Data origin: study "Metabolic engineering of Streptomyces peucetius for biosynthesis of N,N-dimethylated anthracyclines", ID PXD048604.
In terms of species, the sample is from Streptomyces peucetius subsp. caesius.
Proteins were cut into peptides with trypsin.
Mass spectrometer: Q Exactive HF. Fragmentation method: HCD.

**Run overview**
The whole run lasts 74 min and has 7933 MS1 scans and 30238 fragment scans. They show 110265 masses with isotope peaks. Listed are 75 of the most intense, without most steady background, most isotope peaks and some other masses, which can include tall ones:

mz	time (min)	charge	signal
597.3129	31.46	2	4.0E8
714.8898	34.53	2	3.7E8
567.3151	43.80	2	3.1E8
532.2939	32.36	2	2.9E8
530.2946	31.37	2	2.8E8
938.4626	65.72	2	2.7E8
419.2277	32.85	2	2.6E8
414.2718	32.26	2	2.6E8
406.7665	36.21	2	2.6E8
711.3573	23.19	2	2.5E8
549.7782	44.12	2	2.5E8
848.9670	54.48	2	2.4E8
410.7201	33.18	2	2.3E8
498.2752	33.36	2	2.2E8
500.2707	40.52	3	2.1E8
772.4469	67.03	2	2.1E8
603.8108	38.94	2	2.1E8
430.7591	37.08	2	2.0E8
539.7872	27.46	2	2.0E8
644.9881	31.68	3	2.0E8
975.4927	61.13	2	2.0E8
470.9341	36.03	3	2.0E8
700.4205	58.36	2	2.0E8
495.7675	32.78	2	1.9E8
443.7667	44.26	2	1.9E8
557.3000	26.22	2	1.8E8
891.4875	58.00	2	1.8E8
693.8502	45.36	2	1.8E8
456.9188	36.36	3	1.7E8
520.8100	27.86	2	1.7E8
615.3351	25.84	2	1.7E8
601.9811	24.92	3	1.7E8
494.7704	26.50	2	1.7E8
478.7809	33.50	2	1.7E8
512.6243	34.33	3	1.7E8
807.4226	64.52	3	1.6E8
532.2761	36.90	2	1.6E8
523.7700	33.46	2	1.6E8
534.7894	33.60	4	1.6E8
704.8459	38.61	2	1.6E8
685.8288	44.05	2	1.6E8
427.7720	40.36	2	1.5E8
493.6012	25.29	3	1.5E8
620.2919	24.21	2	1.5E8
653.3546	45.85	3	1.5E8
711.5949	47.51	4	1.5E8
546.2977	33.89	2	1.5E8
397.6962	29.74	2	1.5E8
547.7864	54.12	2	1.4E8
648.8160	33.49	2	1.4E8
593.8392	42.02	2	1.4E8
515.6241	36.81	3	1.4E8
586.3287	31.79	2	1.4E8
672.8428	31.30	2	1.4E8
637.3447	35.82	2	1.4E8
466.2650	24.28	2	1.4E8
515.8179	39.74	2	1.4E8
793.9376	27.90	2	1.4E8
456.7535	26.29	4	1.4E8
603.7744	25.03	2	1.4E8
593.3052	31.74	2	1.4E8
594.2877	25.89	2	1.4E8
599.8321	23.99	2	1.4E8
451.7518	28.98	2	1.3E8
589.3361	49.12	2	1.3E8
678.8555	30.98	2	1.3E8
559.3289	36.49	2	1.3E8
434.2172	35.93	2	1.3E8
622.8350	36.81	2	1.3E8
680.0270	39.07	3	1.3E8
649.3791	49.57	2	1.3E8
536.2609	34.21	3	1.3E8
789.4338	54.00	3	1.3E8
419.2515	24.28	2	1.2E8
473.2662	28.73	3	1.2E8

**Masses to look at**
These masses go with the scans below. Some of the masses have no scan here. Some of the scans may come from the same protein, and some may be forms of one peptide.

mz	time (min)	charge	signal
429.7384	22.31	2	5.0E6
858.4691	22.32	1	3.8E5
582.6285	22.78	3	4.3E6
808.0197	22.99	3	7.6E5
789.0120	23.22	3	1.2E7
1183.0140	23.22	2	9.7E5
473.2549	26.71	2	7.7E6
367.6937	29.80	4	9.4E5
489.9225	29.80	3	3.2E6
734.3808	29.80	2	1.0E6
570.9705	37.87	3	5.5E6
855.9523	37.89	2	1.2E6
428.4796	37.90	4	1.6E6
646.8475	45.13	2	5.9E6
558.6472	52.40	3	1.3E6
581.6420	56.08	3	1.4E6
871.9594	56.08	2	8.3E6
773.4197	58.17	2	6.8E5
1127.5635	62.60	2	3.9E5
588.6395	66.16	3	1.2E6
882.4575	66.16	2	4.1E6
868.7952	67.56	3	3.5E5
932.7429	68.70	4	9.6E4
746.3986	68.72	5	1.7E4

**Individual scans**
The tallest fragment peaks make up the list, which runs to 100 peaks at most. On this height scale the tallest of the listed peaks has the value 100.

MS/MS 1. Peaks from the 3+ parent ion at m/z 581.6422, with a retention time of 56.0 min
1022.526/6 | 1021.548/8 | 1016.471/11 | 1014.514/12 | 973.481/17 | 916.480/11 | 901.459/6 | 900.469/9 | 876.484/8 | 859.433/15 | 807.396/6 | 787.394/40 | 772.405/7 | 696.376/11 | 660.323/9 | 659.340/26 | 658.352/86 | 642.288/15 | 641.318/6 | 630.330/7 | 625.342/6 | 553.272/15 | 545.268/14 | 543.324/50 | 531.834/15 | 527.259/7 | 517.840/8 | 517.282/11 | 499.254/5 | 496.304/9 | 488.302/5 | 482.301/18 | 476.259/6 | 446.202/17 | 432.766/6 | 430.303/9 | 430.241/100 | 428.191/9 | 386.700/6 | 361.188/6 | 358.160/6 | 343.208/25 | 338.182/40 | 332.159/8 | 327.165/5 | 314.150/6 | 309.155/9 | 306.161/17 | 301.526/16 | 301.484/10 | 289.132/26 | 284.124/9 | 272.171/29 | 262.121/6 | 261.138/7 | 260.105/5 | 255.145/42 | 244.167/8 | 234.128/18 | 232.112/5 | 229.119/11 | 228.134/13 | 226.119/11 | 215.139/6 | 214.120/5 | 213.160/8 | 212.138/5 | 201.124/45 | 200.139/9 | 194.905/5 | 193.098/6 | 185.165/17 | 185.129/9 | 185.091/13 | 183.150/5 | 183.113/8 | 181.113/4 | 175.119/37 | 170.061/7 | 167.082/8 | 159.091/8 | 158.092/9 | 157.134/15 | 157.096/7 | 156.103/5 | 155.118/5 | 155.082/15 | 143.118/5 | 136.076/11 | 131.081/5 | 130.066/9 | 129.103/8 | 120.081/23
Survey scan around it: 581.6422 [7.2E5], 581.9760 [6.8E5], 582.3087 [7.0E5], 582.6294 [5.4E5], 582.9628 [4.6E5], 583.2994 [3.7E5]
Assignments: 175.119 = y1; 272.171 = y2; 343.208 = y3; 430.241 = y4; 543.324 = y5; 658.352 = y6; 787.394 = y7; 900.469 = y8; 1014.514 = y9; 185.129 = b2; 630.330 = b7; 158.092 = y1-NH3; 255.145 = y2-NH3; 499.254 = y9-NH3 2+; 157.134 = a2; 214.120 = internal GGV; 262.121 = internal FGG; 314.150 = internal PSF-H2O; 332.159 = internal PSF; 358.160 = internal LED; 361.188 = internal FGGV; 446.202 = internal PSFGG; 545.268 = internal PSFGGV; 120.081 = imm F
Interpretation: LAPSFGGVNLEDISAPR, probability 99%

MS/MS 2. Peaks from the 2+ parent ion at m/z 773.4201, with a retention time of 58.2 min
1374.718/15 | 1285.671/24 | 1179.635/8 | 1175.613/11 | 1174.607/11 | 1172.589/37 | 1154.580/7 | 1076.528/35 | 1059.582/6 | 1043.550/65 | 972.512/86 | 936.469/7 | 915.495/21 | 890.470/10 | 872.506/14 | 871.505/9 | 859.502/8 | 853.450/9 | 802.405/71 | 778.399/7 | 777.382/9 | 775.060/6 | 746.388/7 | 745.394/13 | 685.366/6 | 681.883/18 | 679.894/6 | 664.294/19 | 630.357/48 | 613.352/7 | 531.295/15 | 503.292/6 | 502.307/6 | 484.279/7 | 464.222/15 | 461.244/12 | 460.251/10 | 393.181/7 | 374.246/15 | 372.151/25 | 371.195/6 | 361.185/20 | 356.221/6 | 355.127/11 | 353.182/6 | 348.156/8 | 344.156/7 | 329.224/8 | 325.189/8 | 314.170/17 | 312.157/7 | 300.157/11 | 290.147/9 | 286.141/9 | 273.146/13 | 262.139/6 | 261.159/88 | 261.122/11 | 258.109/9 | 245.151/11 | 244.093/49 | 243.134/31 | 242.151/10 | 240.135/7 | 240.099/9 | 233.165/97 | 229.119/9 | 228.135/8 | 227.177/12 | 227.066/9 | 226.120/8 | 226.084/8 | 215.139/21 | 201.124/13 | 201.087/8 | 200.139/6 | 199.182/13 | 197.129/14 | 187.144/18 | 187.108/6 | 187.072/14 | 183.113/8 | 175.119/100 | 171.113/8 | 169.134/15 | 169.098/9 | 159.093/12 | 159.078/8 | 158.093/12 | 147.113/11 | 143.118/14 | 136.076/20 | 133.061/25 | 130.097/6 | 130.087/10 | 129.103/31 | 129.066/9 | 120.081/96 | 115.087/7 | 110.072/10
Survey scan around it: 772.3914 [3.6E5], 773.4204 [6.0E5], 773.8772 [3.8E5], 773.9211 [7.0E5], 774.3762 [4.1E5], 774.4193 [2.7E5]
Assignments: 175.119 = y1; 290.147 = y2; 361.185 = y3; 460.251 = y4; 531.295 = y5; 630.357 = y6; 745.394 = y7; 802.405 = y8; 915.495 = y9; 972.512 = y10; 1043.550 = y11; 1172.589 = y12; 1285.671 = y13; 261.159 = b2; 374.246 = b3; 503.292 = b4; 158.093 = y1-NH3; 344.156 = y3-NH3; 1154.580 = y12-H2O; 233.165 = a2; 129.066 = internal AG; 143.118 = internal GL-CO; 159.078 = internal AD-CO; 171.113 = internal GL; 187.072 = internal AD; 199.182 = internal LL-CO; 201.087 = internal EA; 215.139 = internal LE-CO; 227.177 = internal LL; 228.135 = internal GLG; 240.099 = internal EAG-H2O; 242.151 = internal AGL; 243.134 = internal LE; 258.109 = internal EAG; 286.141 = internal LGD; 314.170 = internal LEA; 356.221 = internal LLE; 371.195 = internal LEAG; 120.081 = imm F
Interpretation: FLLEAGLGDVAVADR, probability 99%

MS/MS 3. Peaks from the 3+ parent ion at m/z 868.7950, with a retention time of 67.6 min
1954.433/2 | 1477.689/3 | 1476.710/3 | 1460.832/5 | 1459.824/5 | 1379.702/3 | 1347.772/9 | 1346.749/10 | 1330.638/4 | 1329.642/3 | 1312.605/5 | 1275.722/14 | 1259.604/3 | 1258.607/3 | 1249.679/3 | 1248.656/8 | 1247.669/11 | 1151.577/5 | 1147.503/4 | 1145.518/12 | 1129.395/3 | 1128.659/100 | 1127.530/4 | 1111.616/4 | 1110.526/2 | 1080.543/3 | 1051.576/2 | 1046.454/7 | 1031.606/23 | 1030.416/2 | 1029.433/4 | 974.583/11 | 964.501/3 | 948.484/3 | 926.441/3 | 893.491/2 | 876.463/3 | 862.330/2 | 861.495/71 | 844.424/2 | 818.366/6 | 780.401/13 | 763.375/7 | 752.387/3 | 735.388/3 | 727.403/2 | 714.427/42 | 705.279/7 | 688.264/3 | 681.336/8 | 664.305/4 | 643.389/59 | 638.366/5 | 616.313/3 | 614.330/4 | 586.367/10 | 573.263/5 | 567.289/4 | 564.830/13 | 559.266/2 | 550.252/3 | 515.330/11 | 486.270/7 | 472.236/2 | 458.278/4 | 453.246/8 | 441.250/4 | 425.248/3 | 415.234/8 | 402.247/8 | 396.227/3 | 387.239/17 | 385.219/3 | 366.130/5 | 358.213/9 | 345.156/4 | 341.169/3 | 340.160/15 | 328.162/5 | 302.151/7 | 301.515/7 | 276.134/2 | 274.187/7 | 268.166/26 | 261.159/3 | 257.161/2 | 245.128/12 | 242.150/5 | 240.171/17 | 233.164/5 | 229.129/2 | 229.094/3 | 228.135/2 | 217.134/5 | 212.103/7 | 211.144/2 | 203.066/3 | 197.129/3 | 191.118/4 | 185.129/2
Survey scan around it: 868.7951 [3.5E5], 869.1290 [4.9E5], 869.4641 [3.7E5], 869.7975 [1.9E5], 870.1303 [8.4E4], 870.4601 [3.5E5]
Assignments: 274.187 = y2; 402.247 = y3; 515.330 = y4; 586.367 = y5; 643.389 = y6; 714.427 = y7; 861.495 = y8; 974.583 = y9; 1031.606 = y10; 1128.659 = y11; 564.830 = y11 2+; 1275.722 = y12; 638.366 = y12 2+; 1346.749 = y13; 203.066 = b2; 366.130 = b3; 705.279 = b6; 818.366 = b7; 1046.454 = b9; 1145.518 = b10; 1258.607 = b11; 1329.642 = b12; 1476.710 = b13; 257.161 = y2-NH3; 385.219 = y3-NH3; 1111.616 = y11-NH3; 688.264 = b6-NH3; 1029.433 = b9-NH3; 1312.605 = b12-NH3; 185.129 = internal LA; 212.103 = internal PN; 217.134 = internal FP-CO; 228.135 = internal IN; 229.094 = internal NN; 233.164 = internal IF-CO; 242.150 = internal QI; 245.128 = internal FP; 261.159 = internal IF; 268.166 = internal PGI; 276.134 = internal FAG; 302.151 = internal FPG; 328.162 = internal NNV; 340.160 = internal PNQ; 415.234 = internal FPGI; 441.250 = internal INNV; 453.246 = internal PNQI; 486.270 = internal PGIFA; 567.289 = internal PNQIN; 681.336 = internal PNQINN; 1259.604 = b11 iso1; 1330.638 = b12 iso1
Interpretation: SDYPNQINNVLAFPGIFAGALQVR, probability 99%

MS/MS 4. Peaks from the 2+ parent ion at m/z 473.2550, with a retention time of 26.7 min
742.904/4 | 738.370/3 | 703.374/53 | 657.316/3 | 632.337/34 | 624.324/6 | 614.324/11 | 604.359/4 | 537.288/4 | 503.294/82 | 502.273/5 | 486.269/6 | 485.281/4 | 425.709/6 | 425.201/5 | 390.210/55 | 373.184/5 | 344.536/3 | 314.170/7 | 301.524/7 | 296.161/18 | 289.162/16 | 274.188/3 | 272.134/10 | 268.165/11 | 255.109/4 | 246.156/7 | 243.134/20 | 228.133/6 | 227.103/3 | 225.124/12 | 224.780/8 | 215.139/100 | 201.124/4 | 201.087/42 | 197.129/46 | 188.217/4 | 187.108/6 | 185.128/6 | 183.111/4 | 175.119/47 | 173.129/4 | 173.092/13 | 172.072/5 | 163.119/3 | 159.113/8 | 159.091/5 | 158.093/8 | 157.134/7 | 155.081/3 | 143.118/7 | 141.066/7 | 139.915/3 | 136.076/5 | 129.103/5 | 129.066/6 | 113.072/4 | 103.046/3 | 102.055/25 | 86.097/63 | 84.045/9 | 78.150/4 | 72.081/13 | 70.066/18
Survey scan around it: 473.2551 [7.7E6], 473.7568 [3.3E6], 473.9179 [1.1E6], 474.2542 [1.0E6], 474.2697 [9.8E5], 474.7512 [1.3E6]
Assignments: 175.119 = y1; 289.162 = y2; 390.210 = y3; 503.294 = y4; 632.337 = y5; 703.374 = y6; 243.134 = b2; 314.170 = b3; 158.093 = y1-NH3; 272.134 = y2-NH3; 373.184 = y3-NH3; 485.281 = y4-H2O; 486.269 = y4-NH3; 614.324 = y5-H2O; 225.124 = b2-H2O; 296.161 = b3-H2O; 425.201 = b4-H2O; 102.055 = a1; 215.139 = a2; 157.134 = internal LA-CO; 173.092 = internal AE-CO; 185.128 = internal LA; 201.087 = internal AE; 84.045 = imm E-H2O; 86.097 = imm L/I
Interpretation: ELAEITNR, probability 70% / ELAELTNR, probability 25%

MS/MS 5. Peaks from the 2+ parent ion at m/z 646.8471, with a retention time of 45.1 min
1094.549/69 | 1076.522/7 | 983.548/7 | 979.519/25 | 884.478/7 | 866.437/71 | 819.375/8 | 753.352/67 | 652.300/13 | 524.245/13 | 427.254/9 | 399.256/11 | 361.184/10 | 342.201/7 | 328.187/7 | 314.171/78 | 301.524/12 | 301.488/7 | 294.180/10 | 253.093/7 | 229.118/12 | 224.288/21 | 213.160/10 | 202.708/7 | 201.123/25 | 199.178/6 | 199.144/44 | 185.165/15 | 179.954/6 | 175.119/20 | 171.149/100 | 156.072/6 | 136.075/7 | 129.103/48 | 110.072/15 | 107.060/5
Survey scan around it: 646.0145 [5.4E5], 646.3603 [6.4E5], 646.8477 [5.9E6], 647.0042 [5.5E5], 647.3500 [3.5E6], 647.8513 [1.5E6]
Assignments: 175.119 = y1; 361.184 = y3; 524.245 = y4; 652.300 = y5; 753.352 = y6; 866.437 = y7; 979.519 = y8; 1094.549 = y9; 199.144 = b2; 314.171 = b3; 427.254 = b4; 171.149 = a2; 201.123 = internal DI-CO; 229.118 = internal DI; 328.187 = internal VDI; 342.201 = internal DIL; 136.075 = imm Y
Interpretation: VVDILTQYGER, probability 99%

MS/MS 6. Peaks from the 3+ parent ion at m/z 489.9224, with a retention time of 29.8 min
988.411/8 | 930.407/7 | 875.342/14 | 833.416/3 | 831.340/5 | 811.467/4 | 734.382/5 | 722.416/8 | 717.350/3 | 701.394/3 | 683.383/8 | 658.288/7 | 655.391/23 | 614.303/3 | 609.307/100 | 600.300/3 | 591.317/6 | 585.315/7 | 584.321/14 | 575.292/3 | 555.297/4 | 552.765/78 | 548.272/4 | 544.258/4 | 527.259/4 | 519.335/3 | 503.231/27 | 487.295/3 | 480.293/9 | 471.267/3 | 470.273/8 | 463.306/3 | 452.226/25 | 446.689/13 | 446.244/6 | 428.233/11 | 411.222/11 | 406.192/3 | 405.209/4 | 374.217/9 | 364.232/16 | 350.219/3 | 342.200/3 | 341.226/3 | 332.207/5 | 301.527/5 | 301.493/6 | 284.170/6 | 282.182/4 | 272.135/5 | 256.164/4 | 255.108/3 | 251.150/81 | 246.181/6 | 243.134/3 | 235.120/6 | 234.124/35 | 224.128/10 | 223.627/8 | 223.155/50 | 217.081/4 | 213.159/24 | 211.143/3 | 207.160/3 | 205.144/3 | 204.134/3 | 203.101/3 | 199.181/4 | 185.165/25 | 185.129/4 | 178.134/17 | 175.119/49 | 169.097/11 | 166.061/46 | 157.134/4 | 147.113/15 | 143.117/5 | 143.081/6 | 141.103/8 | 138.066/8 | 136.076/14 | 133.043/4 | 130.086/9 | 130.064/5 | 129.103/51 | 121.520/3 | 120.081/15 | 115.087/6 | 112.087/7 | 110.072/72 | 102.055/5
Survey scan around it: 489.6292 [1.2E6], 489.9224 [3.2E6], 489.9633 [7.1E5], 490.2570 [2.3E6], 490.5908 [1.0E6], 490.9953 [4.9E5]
Assignments: 175.119 = y1; 446.244 = y3; 223.627 = y3 2+; 446.689 = y8 2+; 503.231 = y9 2+; 552.765 = y10 2+; 609.307 = y11 2+; 452.226 = y12 3+; 251.150 = b2; 364.232 = b3; 463.306 = b4; 272.135 = y2-H2O; 428.233 = y3-H2O; 658.288 = y6-NH3; 875.342 = y8-NH3; 600.300 = y11-H2O 2+; 223.155 = a2; 734.382 = precursor 2+; 185.165 = internal IV-CO; 213.159 = internal IV; 350.219 = internal HIV; 110.072 = imm H; 112.087 = imm R-NH3; 133.043 = imm C(cam)
Interpretation: IHIVLGC(cam)GGDRDR, probability 85% / LHIVLGC(cam)GGDRDR, probability 15%

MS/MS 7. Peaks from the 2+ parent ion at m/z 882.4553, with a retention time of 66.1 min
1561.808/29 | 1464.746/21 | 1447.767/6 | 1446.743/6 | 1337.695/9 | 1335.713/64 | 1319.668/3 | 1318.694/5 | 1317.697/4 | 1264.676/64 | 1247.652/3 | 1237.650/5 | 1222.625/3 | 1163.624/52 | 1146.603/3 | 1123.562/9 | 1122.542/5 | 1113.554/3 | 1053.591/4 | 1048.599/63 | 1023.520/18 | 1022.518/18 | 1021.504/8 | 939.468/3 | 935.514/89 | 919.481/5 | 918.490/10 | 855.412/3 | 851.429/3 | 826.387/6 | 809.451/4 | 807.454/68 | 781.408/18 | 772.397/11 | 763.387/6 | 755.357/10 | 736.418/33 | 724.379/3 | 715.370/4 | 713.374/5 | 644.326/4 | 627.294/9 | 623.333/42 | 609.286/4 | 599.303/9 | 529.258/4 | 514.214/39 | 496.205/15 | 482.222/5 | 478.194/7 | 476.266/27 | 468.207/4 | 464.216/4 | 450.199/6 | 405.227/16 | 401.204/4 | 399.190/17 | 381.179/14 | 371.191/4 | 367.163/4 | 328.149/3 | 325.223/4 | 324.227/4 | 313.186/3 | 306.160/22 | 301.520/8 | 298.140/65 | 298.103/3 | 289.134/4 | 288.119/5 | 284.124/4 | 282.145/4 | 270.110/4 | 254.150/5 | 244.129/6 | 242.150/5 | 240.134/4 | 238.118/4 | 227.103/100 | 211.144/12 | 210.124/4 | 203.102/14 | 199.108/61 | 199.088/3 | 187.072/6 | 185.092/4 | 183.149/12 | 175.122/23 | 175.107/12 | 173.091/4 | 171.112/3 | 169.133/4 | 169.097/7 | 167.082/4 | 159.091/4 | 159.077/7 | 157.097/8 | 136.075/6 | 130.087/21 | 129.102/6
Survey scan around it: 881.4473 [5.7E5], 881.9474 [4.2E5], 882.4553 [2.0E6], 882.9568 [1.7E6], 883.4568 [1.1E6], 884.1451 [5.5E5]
Assignments: 175.122 = y1; 306.160 = y2; 405.227 = y3; 476.266 = y4; 623.333 = y5; 736.418 = y6; 807.454 = y7; 935.514 = y8; 1048.599 = y9; 1163.624 = y10; 1264.676 = y11; 1335.713 = y12; 1464.746 = y13; 1561.808 = y14; 781.408 = y14 2+; 203.102 = b2; 289.134 = y2-NH3; 918.490 = y8-NH3; 1146.603 = y10-NH3; 1247.652 = y11-NH3; 1317.697 = y12-H2O; 1318.694 = y12-NH3; 1446.743 = y13-H2O; 772.397 = y14-H2O 2+; 185.092 = b2-H2O; 282.145 = b3-H2O; 482.222 = b5-H2O; 1123.562 = b11-H2O; 175.107 = a2; 171.112 = internal AV; 173.091 = internal AT; 199.108 = internal TP; 227.103 = internal PE; 242.150 = internal LQ; 270.110 = internal ATD-H2O; 288.119 = internal ATD; 298.140 = internal PEA; 313.186 = internal LQA; 328.149 = internal TPE; 399.190 = internal TPEA; 401.204 = internal ATDL; 514.214 = internal PEATD
Interpretation: TTPEATDLQALFAVMR, probability 99%

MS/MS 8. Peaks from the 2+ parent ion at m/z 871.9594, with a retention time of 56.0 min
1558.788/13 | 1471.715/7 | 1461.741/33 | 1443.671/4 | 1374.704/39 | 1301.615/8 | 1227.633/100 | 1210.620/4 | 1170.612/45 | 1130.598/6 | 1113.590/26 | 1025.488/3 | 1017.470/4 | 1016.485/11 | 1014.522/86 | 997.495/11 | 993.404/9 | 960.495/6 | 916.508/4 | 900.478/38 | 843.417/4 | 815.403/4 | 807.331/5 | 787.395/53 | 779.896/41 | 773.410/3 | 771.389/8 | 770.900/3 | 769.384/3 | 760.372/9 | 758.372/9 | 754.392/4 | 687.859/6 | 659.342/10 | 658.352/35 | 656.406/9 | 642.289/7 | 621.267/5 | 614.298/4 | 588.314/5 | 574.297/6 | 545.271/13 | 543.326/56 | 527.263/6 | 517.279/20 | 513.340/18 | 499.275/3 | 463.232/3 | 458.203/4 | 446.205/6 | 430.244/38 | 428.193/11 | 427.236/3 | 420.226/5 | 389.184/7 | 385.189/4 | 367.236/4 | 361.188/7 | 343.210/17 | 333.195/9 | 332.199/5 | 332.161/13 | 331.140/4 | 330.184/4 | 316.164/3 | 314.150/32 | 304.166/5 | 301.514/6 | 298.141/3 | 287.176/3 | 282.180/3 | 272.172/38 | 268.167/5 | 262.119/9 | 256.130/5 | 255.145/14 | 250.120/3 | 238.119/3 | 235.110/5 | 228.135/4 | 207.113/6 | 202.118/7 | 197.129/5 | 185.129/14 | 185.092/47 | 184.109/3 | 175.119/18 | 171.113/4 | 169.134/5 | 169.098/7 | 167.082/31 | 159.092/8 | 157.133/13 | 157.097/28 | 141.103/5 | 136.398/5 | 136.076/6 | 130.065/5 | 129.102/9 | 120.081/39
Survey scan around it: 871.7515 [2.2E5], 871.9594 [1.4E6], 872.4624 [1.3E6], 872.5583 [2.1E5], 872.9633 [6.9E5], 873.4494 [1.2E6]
The same neutral mass as scan 1, in a different charge state and at about the same time. Recurring here: scan 1's y2, y3, y4, y5, y6, y7, y8 and y9.
Assignments: 175.119 = y1; 272.172 = y2; 343.210 = y3; 430.244 = y4; 543.326 = y5; 658.352 = y6; 787.395 = y7; 900.478 = y8; 1014.522 = y9; 1113.590 = y10; 1170.612 = y11; 1227.633 = y12; 1374.704 = y13; 687.859 = y13 2+; 1461.741 = y14; 1558.788 = y15; 779.896 = y15 2+; 185.129 = b2; 282.180 = b3; 255.145 = y2-NH3; 769.384 = y7-H2O; 997.495 = y9-NH3; 771.389 = y15-NH3 2+; 157.133 = a2; 129.102 = internal GV-CO; 141.103 = internal AP-CO; 157.097 = internal GV; 167.082 = internal PS-H2O; 169.098 = internal AP; 185.092 = internal PS; 207.113 = internal SF-CO; 228.135 = internal NL; 235.110 = internal SF; 238.119 = internal APS-H2O; 256.130 = internal APS; 262.119 = internal FGG; 314.150 = internal PSF-H2O; 332.161 = internal PSF; 361.188 = internal FGGV; 389.184 = internal PSFG; 446.205 = internal PSFGG; 545.271 = internal PSFGGV; 120.081 = imm F
Interpretation: LAPSFGGVNLEDISAPR, probability 99%

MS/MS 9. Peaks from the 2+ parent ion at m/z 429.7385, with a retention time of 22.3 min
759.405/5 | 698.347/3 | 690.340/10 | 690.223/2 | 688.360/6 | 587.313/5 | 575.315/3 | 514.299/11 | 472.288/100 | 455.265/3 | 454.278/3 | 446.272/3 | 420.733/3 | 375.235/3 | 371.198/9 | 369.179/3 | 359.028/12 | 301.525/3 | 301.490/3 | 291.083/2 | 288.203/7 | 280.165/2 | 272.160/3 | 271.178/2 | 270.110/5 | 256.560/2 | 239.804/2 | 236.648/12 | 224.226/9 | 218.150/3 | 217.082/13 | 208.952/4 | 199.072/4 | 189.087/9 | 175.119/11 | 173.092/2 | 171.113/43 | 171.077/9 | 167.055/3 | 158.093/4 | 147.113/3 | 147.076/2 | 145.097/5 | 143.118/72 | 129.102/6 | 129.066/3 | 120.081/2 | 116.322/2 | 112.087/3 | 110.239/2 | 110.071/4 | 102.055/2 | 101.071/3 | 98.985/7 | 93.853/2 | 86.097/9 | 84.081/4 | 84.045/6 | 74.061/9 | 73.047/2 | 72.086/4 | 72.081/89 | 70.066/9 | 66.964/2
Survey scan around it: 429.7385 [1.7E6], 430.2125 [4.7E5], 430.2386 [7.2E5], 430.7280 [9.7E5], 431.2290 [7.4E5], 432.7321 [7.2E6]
Assignments: 175.119 = y1; 288.203 = y2; 375.235 = y3; 472.288 = y4; 236.648 = y4 2+; 587.313 = y5; 688.360 = y6; 759.405 = y7; 171.113 = b2; 272.160 = b3; 158.093 = y1-NH3; 271.178 = y2-NH3; 454.278 = y4-H2O; 455.265 = y4-NH3; 371.198 = y7-H2O 2+; 369.179 = b4-H2O; 143.118 = a2; 420.733 = precursor-H2O 2+; 145.097 = internal AT-CO; 173.092 = internal AT; 189.087 = internal TD-CO; 199.072 = internal TD-H2O; 217.082 = internal TD; 70.066 = imm P; 72.081 = imm V; 74.061 = imm T; 86.097 = imm L/I; 112.087 = imm R-NH3
Interpretation: VATDPSLR, probability 99%

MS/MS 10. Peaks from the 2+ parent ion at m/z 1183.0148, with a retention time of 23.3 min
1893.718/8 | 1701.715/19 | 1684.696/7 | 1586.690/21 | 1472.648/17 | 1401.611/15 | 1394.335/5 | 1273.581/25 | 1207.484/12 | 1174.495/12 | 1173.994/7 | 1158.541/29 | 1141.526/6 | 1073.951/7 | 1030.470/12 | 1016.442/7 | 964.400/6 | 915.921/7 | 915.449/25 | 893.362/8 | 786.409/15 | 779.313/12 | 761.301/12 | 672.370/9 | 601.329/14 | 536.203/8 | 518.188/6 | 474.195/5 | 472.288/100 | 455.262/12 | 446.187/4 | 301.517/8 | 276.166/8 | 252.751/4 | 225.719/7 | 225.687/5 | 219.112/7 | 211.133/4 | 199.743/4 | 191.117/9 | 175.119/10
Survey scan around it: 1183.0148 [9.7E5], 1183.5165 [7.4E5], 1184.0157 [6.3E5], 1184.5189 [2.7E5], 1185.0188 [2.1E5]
Assignments: 175.119 = y1; 276.166 = y2; 472.288 = y4; 601.329 = y5; 672.370 = y6; 786.409 = y7; 915.449 = y8; 1030.470 = y9; 1158.541 = y10; 1273.581 = y11; 1401.611 = y12; 1472.648 = y13; 1586.690 = y14; 1701.715 = y15; 1016.442 = y18 2+; 1073.951 = y19 2+; 219.112 = b2; 536.203 = b5; 779.313 = b7; 893.362 = b8; 964.400 = b9; 1207.484 = b11; 1893.718 = b17; 455.262 = y4-NH3; 1141.526 = y10-NH3; 1684.696 = y15-NH3; 518.188 = b5-H2O; 761.301 = b7-H2O; 191.117 = a2; 1173.994 = precursor-H2O 2+; 1174.495 = precursor-NH3 2+; 446.187 = internal DSDK
Interpretation: AFDSDKDNAQDQDENAEPVTR, probability 99%

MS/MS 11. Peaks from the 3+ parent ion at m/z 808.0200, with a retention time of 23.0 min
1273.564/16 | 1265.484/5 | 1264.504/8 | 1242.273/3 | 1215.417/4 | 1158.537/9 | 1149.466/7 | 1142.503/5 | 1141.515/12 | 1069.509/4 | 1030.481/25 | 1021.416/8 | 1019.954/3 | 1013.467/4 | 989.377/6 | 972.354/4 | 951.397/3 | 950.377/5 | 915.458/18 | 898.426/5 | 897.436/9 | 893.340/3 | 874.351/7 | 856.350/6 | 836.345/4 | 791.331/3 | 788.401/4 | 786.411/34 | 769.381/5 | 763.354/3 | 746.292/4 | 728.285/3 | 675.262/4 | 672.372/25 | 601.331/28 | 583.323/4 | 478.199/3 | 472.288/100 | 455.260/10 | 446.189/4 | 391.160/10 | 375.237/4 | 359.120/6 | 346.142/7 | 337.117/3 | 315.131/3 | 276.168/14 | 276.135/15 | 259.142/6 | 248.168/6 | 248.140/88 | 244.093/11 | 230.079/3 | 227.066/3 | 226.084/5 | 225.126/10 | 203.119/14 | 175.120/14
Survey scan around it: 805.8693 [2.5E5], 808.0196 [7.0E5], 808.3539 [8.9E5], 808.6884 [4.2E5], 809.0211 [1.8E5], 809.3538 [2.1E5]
Compared with scan 10, the neutral mass is about 57.02 Da heavier. The peaks in common include that scan's y4, y5, y6, y7, y8, y9, y10 and y11. Moved by the same mass: that scan's b2 to 276.135, b7 to 836.345, b8 to 950.377, b9 to 1021.416, b11 to 1264.504.
Assignments: 175.120 = y1; 276.168 = y2; 375.237 = y3; 472.288 = y4; 601.331 = y5; 672.372 = y6; 786.411 = y7; 915.458 = y8; 1030.481 = y9; 1158.537 = y10; 1273.564 = y11; 276.135 = b2; 391.160 = b3; 478.199 = b4; 836.345 = b7; 950.377 = b8; 1021.416 = b9; 1149.466 = b10; 1264.504 = b11; 259.142 = y2-NH3; 455.260 = y4-NH3; 583.323 = y5-H2O; 769.381 = y7-NH3; 897.436 = y8-H2O; 898.426 = y8-NH3; 1013.467 = y9-NH3; 1141.515 = y10-NH3; 248.140 = a2; 230.079 = internal DN; 244.093 = internal QD; 315.131 = internal AQD; 359.120 = internal DQD; 446.189 = internal DSDK
Interpretation: (cam)-AFDSDKDNAQDQDENAEPVTR, probability 70% / something else, probability 30%

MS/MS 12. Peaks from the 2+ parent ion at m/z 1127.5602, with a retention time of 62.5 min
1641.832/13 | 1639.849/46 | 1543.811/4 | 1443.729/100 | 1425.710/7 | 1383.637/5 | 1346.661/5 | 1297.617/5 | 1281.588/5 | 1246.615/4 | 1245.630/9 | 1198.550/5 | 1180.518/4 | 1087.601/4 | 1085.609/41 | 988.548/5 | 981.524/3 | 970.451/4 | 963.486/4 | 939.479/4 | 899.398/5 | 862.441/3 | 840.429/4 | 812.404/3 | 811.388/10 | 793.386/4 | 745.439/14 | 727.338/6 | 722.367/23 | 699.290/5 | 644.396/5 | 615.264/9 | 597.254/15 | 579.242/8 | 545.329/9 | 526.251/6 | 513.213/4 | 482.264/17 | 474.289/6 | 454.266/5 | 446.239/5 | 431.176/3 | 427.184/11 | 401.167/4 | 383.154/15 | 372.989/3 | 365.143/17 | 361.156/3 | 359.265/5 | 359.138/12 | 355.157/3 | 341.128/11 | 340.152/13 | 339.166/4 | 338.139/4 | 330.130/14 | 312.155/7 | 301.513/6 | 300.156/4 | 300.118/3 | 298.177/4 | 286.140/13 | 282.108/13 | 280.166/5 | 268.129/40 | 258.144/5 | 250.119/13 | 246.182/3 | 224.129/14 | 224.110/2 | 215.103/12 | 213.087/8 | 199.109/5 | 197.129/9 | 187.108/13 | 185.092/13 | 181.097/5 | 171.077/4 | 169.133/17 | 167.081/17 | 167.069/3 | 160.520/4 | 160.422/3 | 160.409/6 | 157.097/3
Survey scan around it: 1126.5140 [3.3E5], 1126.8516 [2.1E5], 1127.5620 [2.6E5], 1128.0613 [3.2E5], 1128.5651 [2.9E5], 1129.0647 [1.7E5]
Assignments: 246.182 = y2; 359.265 = y3; 474.289 = y4; 545.329 = y5; 644.396 = y6; 745.439 = y7; 988.548 = y9; 1085.609 = y10; 1245.630 = y11; 1346.661 = y12; 1443.729 = y13; 722.367 = y13 2+; 1639.849 = y15; 215.103 = b2; 330.130 = b3; 427.184 = b4; 615.264 = b6; 811.388 = b8; 1425.710 = y13-H2O; 862.441 = y16-NH3 2+; 597.254 = b6-H2O; 793.386 = b8-H2O; 187.108 = a2; 157.097 = internal PS-CO; 167.081 = internal PS-H2O; 169.133 = internal PV-CO; 181.097 = internal TP-H2O; 185.092 = internal PS; 197.129 = internal PV; 199.109 = internal TP; 213.087 = internal DP; 268.129 = internal PST-H2O; 280.166 = internal TPV-H2O; 282.108 = internal DPS-H2O; 286.140 = internal PST; 298.177 = internal TPV; 300.118 = internal DPS; 300.156 = internal ADL; 312.155 = internal VDP; 341.128 = internal PTC(cam)-H2O; 359.138 = internal PTC(cam); 401.167 = internal DPST; 482.264 = internal PSTPV; 513.213 = internal PTC(cam)PG; 699.290 = internal PTC(cam)PGW
Interpretation: DVDPSTPVPTC(cam)PGWTVADLVK, probability 99%

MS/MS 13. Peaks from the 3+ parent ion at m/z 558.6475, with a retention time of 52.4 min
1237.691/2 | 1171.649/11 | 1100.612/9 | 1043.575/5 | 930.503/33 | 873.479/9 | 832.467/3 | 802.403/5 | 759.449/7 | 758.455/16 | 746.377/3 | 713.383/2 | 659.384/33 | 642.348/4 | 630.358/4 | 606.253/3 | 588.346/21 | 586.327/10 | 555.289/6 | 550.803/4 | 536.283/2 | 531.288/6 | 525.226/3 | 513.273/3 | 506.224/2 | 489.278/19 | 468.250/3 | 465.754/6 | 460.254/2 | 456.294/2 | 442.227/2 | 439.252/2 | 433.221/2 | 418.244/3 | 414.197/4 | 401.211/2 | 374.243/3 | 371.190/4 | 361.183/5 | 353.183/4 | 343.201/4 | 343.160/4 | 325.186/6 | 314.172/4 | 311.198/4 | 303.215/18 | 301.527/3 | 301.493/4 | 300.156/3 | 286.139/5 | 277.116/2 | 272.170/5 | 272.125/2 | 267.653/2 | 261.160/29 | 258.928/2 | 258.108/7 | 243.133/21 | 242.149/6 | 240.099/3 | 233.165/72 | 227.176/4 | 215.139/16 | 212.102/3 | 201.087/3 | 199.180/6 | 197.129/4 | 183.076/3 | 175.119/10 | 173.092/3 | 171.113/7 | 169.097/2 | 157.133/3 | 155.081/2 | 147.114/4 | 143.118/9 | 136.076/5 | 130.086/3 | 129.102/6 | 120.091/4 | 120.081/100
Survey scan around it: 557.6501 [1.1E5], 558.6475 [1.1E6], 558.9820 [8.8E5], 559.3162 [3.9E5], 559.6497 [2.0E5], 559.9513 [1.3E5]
Relative to scan 2, the neutral mass is about 128.10 Da heavier. Recurring here: that scan's b2 and b3. Shifted by that mass: scan 2's y1 to 303.215 (y2 here), y2 to 418.244 (y3 here), y3 to 489.278 (y4 here), y4 to 588.346 (y5 here), y5 to 659.384 (y6 here).
Assignments: 147.114 = y1; 303.215 = y2; 418.244 = y3; 489.278 = y4; 588.346 = y5; 659.384 = y6; 758.455 = y7; 873.479 = y8; 930.503 = y9; 465.754 = y9 2+; 1043.575 = y10; 1100.612 = y11; 550.803 = y11 2+; 1171.649 = y12; 586.327 = y12 2+; 261.160 = b2; 374.243 = b3; 129.102 = y1-H2O; 130.086 = y1-NH3; 401.211 = y3-NH3; 642.348 = y6-NH3; 233.165 = a2; 143.118 = internal GL-CO; 171.113 = internal GL; 173.092 = internal EA-CO; 183.076 = internal EA-H2O; 199.180 = internal LL-CO; 201.087 = internal EA; 215.139 = internal LE-CO; 227.176 = internal LL; 240.099 = internal EAG-H2O; 242.149 = internal AGL; 243.133 = internal LE; 258.108 = internal EAG; 272.125 = internal GDV; 286.139 = internal LGD; 314.172 = internal LEA; 343.160 = internal GLGD; 371.190 = internal LEAG; 120.081 = imm F
Interpretation: FLLEAGLGDVAVADRK, probability 99%

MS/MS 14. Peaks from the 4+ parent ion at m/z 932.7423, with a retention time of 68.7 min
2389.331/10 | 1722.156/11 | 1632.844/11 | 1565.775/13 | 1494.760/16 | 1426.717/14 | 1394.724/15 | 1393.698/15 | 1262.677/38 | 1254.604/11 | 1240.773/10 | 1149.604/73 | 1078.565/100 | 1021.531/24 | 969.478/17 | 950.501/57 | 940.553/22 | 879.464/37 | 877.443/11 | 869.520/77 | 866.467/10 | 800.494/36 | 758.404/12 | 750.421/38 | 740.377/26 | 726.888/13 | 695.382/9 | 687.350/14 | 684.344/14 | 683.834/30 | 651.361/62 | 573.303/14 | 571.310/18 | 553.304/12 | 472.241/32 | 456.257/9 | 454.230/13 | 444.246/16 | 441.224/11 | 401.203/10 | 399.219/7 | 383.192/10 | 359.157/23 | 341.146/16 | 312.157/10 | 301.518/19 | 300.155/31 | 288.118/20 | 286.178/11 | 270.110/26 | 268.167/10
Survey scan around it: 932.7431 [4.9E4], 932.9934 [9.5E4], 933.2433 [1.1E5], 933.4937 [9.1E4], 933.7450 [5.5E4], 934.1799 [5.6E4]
Assignments: 441.224 = y3; 651.361 = y5; 750.421 = y6; 879.464 = y7; 950.501 = y8; 1021.531 = y9; 1078.565 = y10; 1149.604 = y11; 1262.677 = y12; 1393.698 = y13; 1494.760 = y14; 300.155 = b3; 401.203 = b4; 472.241 = b5; 571.310 = b6; 383.192 = b4-H2O; 454.230 = b5-H2O; 553.304 = b6-H2O; 969.478 = b10-H2O; 444.246 = a5; 268.167 = internal LAT-H2O; 270.110 = internal ADT-H2O; 286.178 = internal LAT; 288.118 = internal ADT; 359.157 = internal ADTA
Interpretation: LADTAVLTSDNPRGEDPLAILATMLAGAAEVPIHER, probability 90%

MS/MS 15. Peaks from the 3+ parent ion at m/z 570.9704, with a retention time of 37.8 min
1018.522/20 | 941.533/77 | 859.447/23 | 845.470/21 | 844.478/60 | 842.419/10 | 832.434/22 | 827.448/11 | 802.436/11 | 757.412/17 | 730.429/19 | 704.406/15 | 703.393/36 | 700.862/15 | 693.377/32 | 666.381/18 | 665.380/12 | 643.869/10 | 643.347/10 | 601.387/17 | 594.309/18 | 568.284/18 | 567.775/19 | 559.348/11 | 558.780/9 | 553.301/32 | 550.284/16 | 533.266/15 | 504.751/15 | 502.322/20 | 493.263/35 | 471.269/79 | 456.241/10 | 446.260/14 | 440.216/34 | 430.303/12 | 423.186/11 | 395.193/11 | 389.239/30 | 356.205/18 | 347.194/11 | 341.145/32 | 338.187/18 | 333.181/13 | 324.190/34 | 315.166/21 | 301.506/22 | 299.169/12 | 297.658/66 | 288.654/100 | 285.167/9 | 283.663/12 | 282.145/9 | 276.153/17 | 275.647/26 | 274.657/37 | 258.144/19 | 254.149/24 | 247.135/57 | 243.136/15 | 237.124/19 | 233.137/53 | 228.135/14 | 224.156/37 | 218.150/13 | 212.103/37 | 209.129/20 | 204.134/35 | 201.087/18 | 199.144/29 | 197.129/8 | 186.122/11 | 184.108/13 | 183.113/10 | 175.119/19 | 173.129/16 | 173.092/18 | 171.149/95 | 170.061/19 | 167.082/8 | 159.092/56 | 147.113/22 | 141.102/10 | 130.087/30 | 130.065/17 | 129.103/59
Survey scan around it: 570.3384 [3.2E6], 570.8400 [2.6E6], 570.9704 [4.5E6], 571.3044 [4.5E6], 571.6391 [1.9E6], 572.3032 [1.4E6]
Assignments: 147.113 = y1; 204.134 = y2; 333.181 = y3; 446.260 = y4; 559.348 = y5; 703.393 = y7; 832.434 = y8; 1018.522 = y9; 285.167 = b2; 356.205 = b3; 493.263 = b4; 247.135 = b4 2+; 594.309 = b5; 297.658 = b5 2+; 693.377 = b6; 347.194 = b6 2+; 504.751 = b8 2+; 533.266 = b9 2+; 129.103 = y1-H2O; 130.087 = y1-NH3; 186.122 = y2-H2O; 315.166 = y3-H2O; 550.284 = y10-H2O 2+; 338.187 = b3-H2O; 288.654 = b5-H2O 2+; 567.775 = b10-H2O 2+; 665.380 = a6; 258.144 = internal GSL; 159.092 = imm W
Interpretation: RQAHTVWEGSLLEGK, probability 99%

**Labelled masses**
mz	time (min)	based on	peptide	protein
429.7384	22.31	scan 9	VATDPSLR	-
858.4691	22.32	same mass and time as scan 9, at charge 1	VATDPSLR	-
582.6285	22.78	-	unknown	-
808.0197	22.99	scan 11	(cam)-AFDSDKDNAQDQDENAEPVTR (uncertain)	-
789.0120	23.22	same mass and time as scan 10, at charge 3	AFDSDKDNAQDQDENAEPVTR	-
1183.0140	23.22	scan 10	AFDSDKDNAQDQDENAEPVTR	-
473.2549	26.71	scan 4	ELAEITNR (I or L uncertain)	NADP-dependent malic enzyme (A0ABY6IBG4)
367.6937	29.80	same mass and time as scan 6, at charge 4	IHIVLGC(cam)GGDRDR	murE
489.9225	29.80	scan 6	IHIVLGC(cam)GGDRDR	murE
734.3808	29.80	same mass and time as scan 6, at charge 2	IHIVLGC(cam)GGDRDR	murE
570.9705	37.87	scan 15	RQAHTVWEGSLLEGK	-
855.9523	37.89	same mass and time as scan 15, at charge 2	RQAHTVWEGSLLEGK	-
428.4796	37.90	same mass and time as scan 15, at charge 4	RQAHTVWEGSLLEGK	-
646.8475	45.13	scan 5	VVDILTQYGER	-
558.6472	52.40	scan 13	FLLEAGLGDVAVADRK	NADP-dependent malic enzyme (A0ABY6IBG4)
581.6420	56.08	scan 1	LAPSFGGVNLEDISAPR	NADP-dependent malic enzyme (A0ABY6IBG4)
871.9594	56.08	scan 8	LAPSFGGVNLEDISAPR	NADP-dependent malic enzyme (A0ABY6IBG4)
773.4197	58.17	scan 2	FLLEAGLGDVAVADR	NADP-dependent malic enzyme (A0ABY6IBG4)
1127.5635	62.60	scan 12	DVDPSTPVPTC(cam)PGWTVADLVK	-
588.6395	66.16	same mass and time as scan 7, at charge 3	TTPEATDLQALFAVMR	murE
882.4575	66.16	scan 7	TTPEATDLQALFAVMR	murE
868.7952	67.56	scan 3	SDYPNQINNVLAFPGIFAGALQVR	NADP-dependent malic enzyme (A0ABY6IBG4)
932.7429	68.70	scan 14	LADTAVLTSDNPRGEDPLAILATMLAGAAEVPIHER	murE
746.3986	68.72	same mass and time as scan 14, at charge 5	LADTAVLTSDNPRGEDPLAILATMLAGAAEVPIHER	murE

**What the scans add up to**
- Scans 1, 2, 3, 4, 8 and 13: 5 peptides of NADP-dependent malic enzyme (OGH68_24625, A0ABY6IBG4). These scans cover residues 139-155, 218-233, 249-256 and 322-345 of its 403 residues.
- Scans 6, 7 and 14: 3 peptides of UDP-N-acetylmuramoyl-L-alanyl-D-glutamate--2,6-diaminopimelate ligase (murE, A0ABY6I3T1). These scans cover residues 211-226, 430-442 and 455-490 of its 560 residues.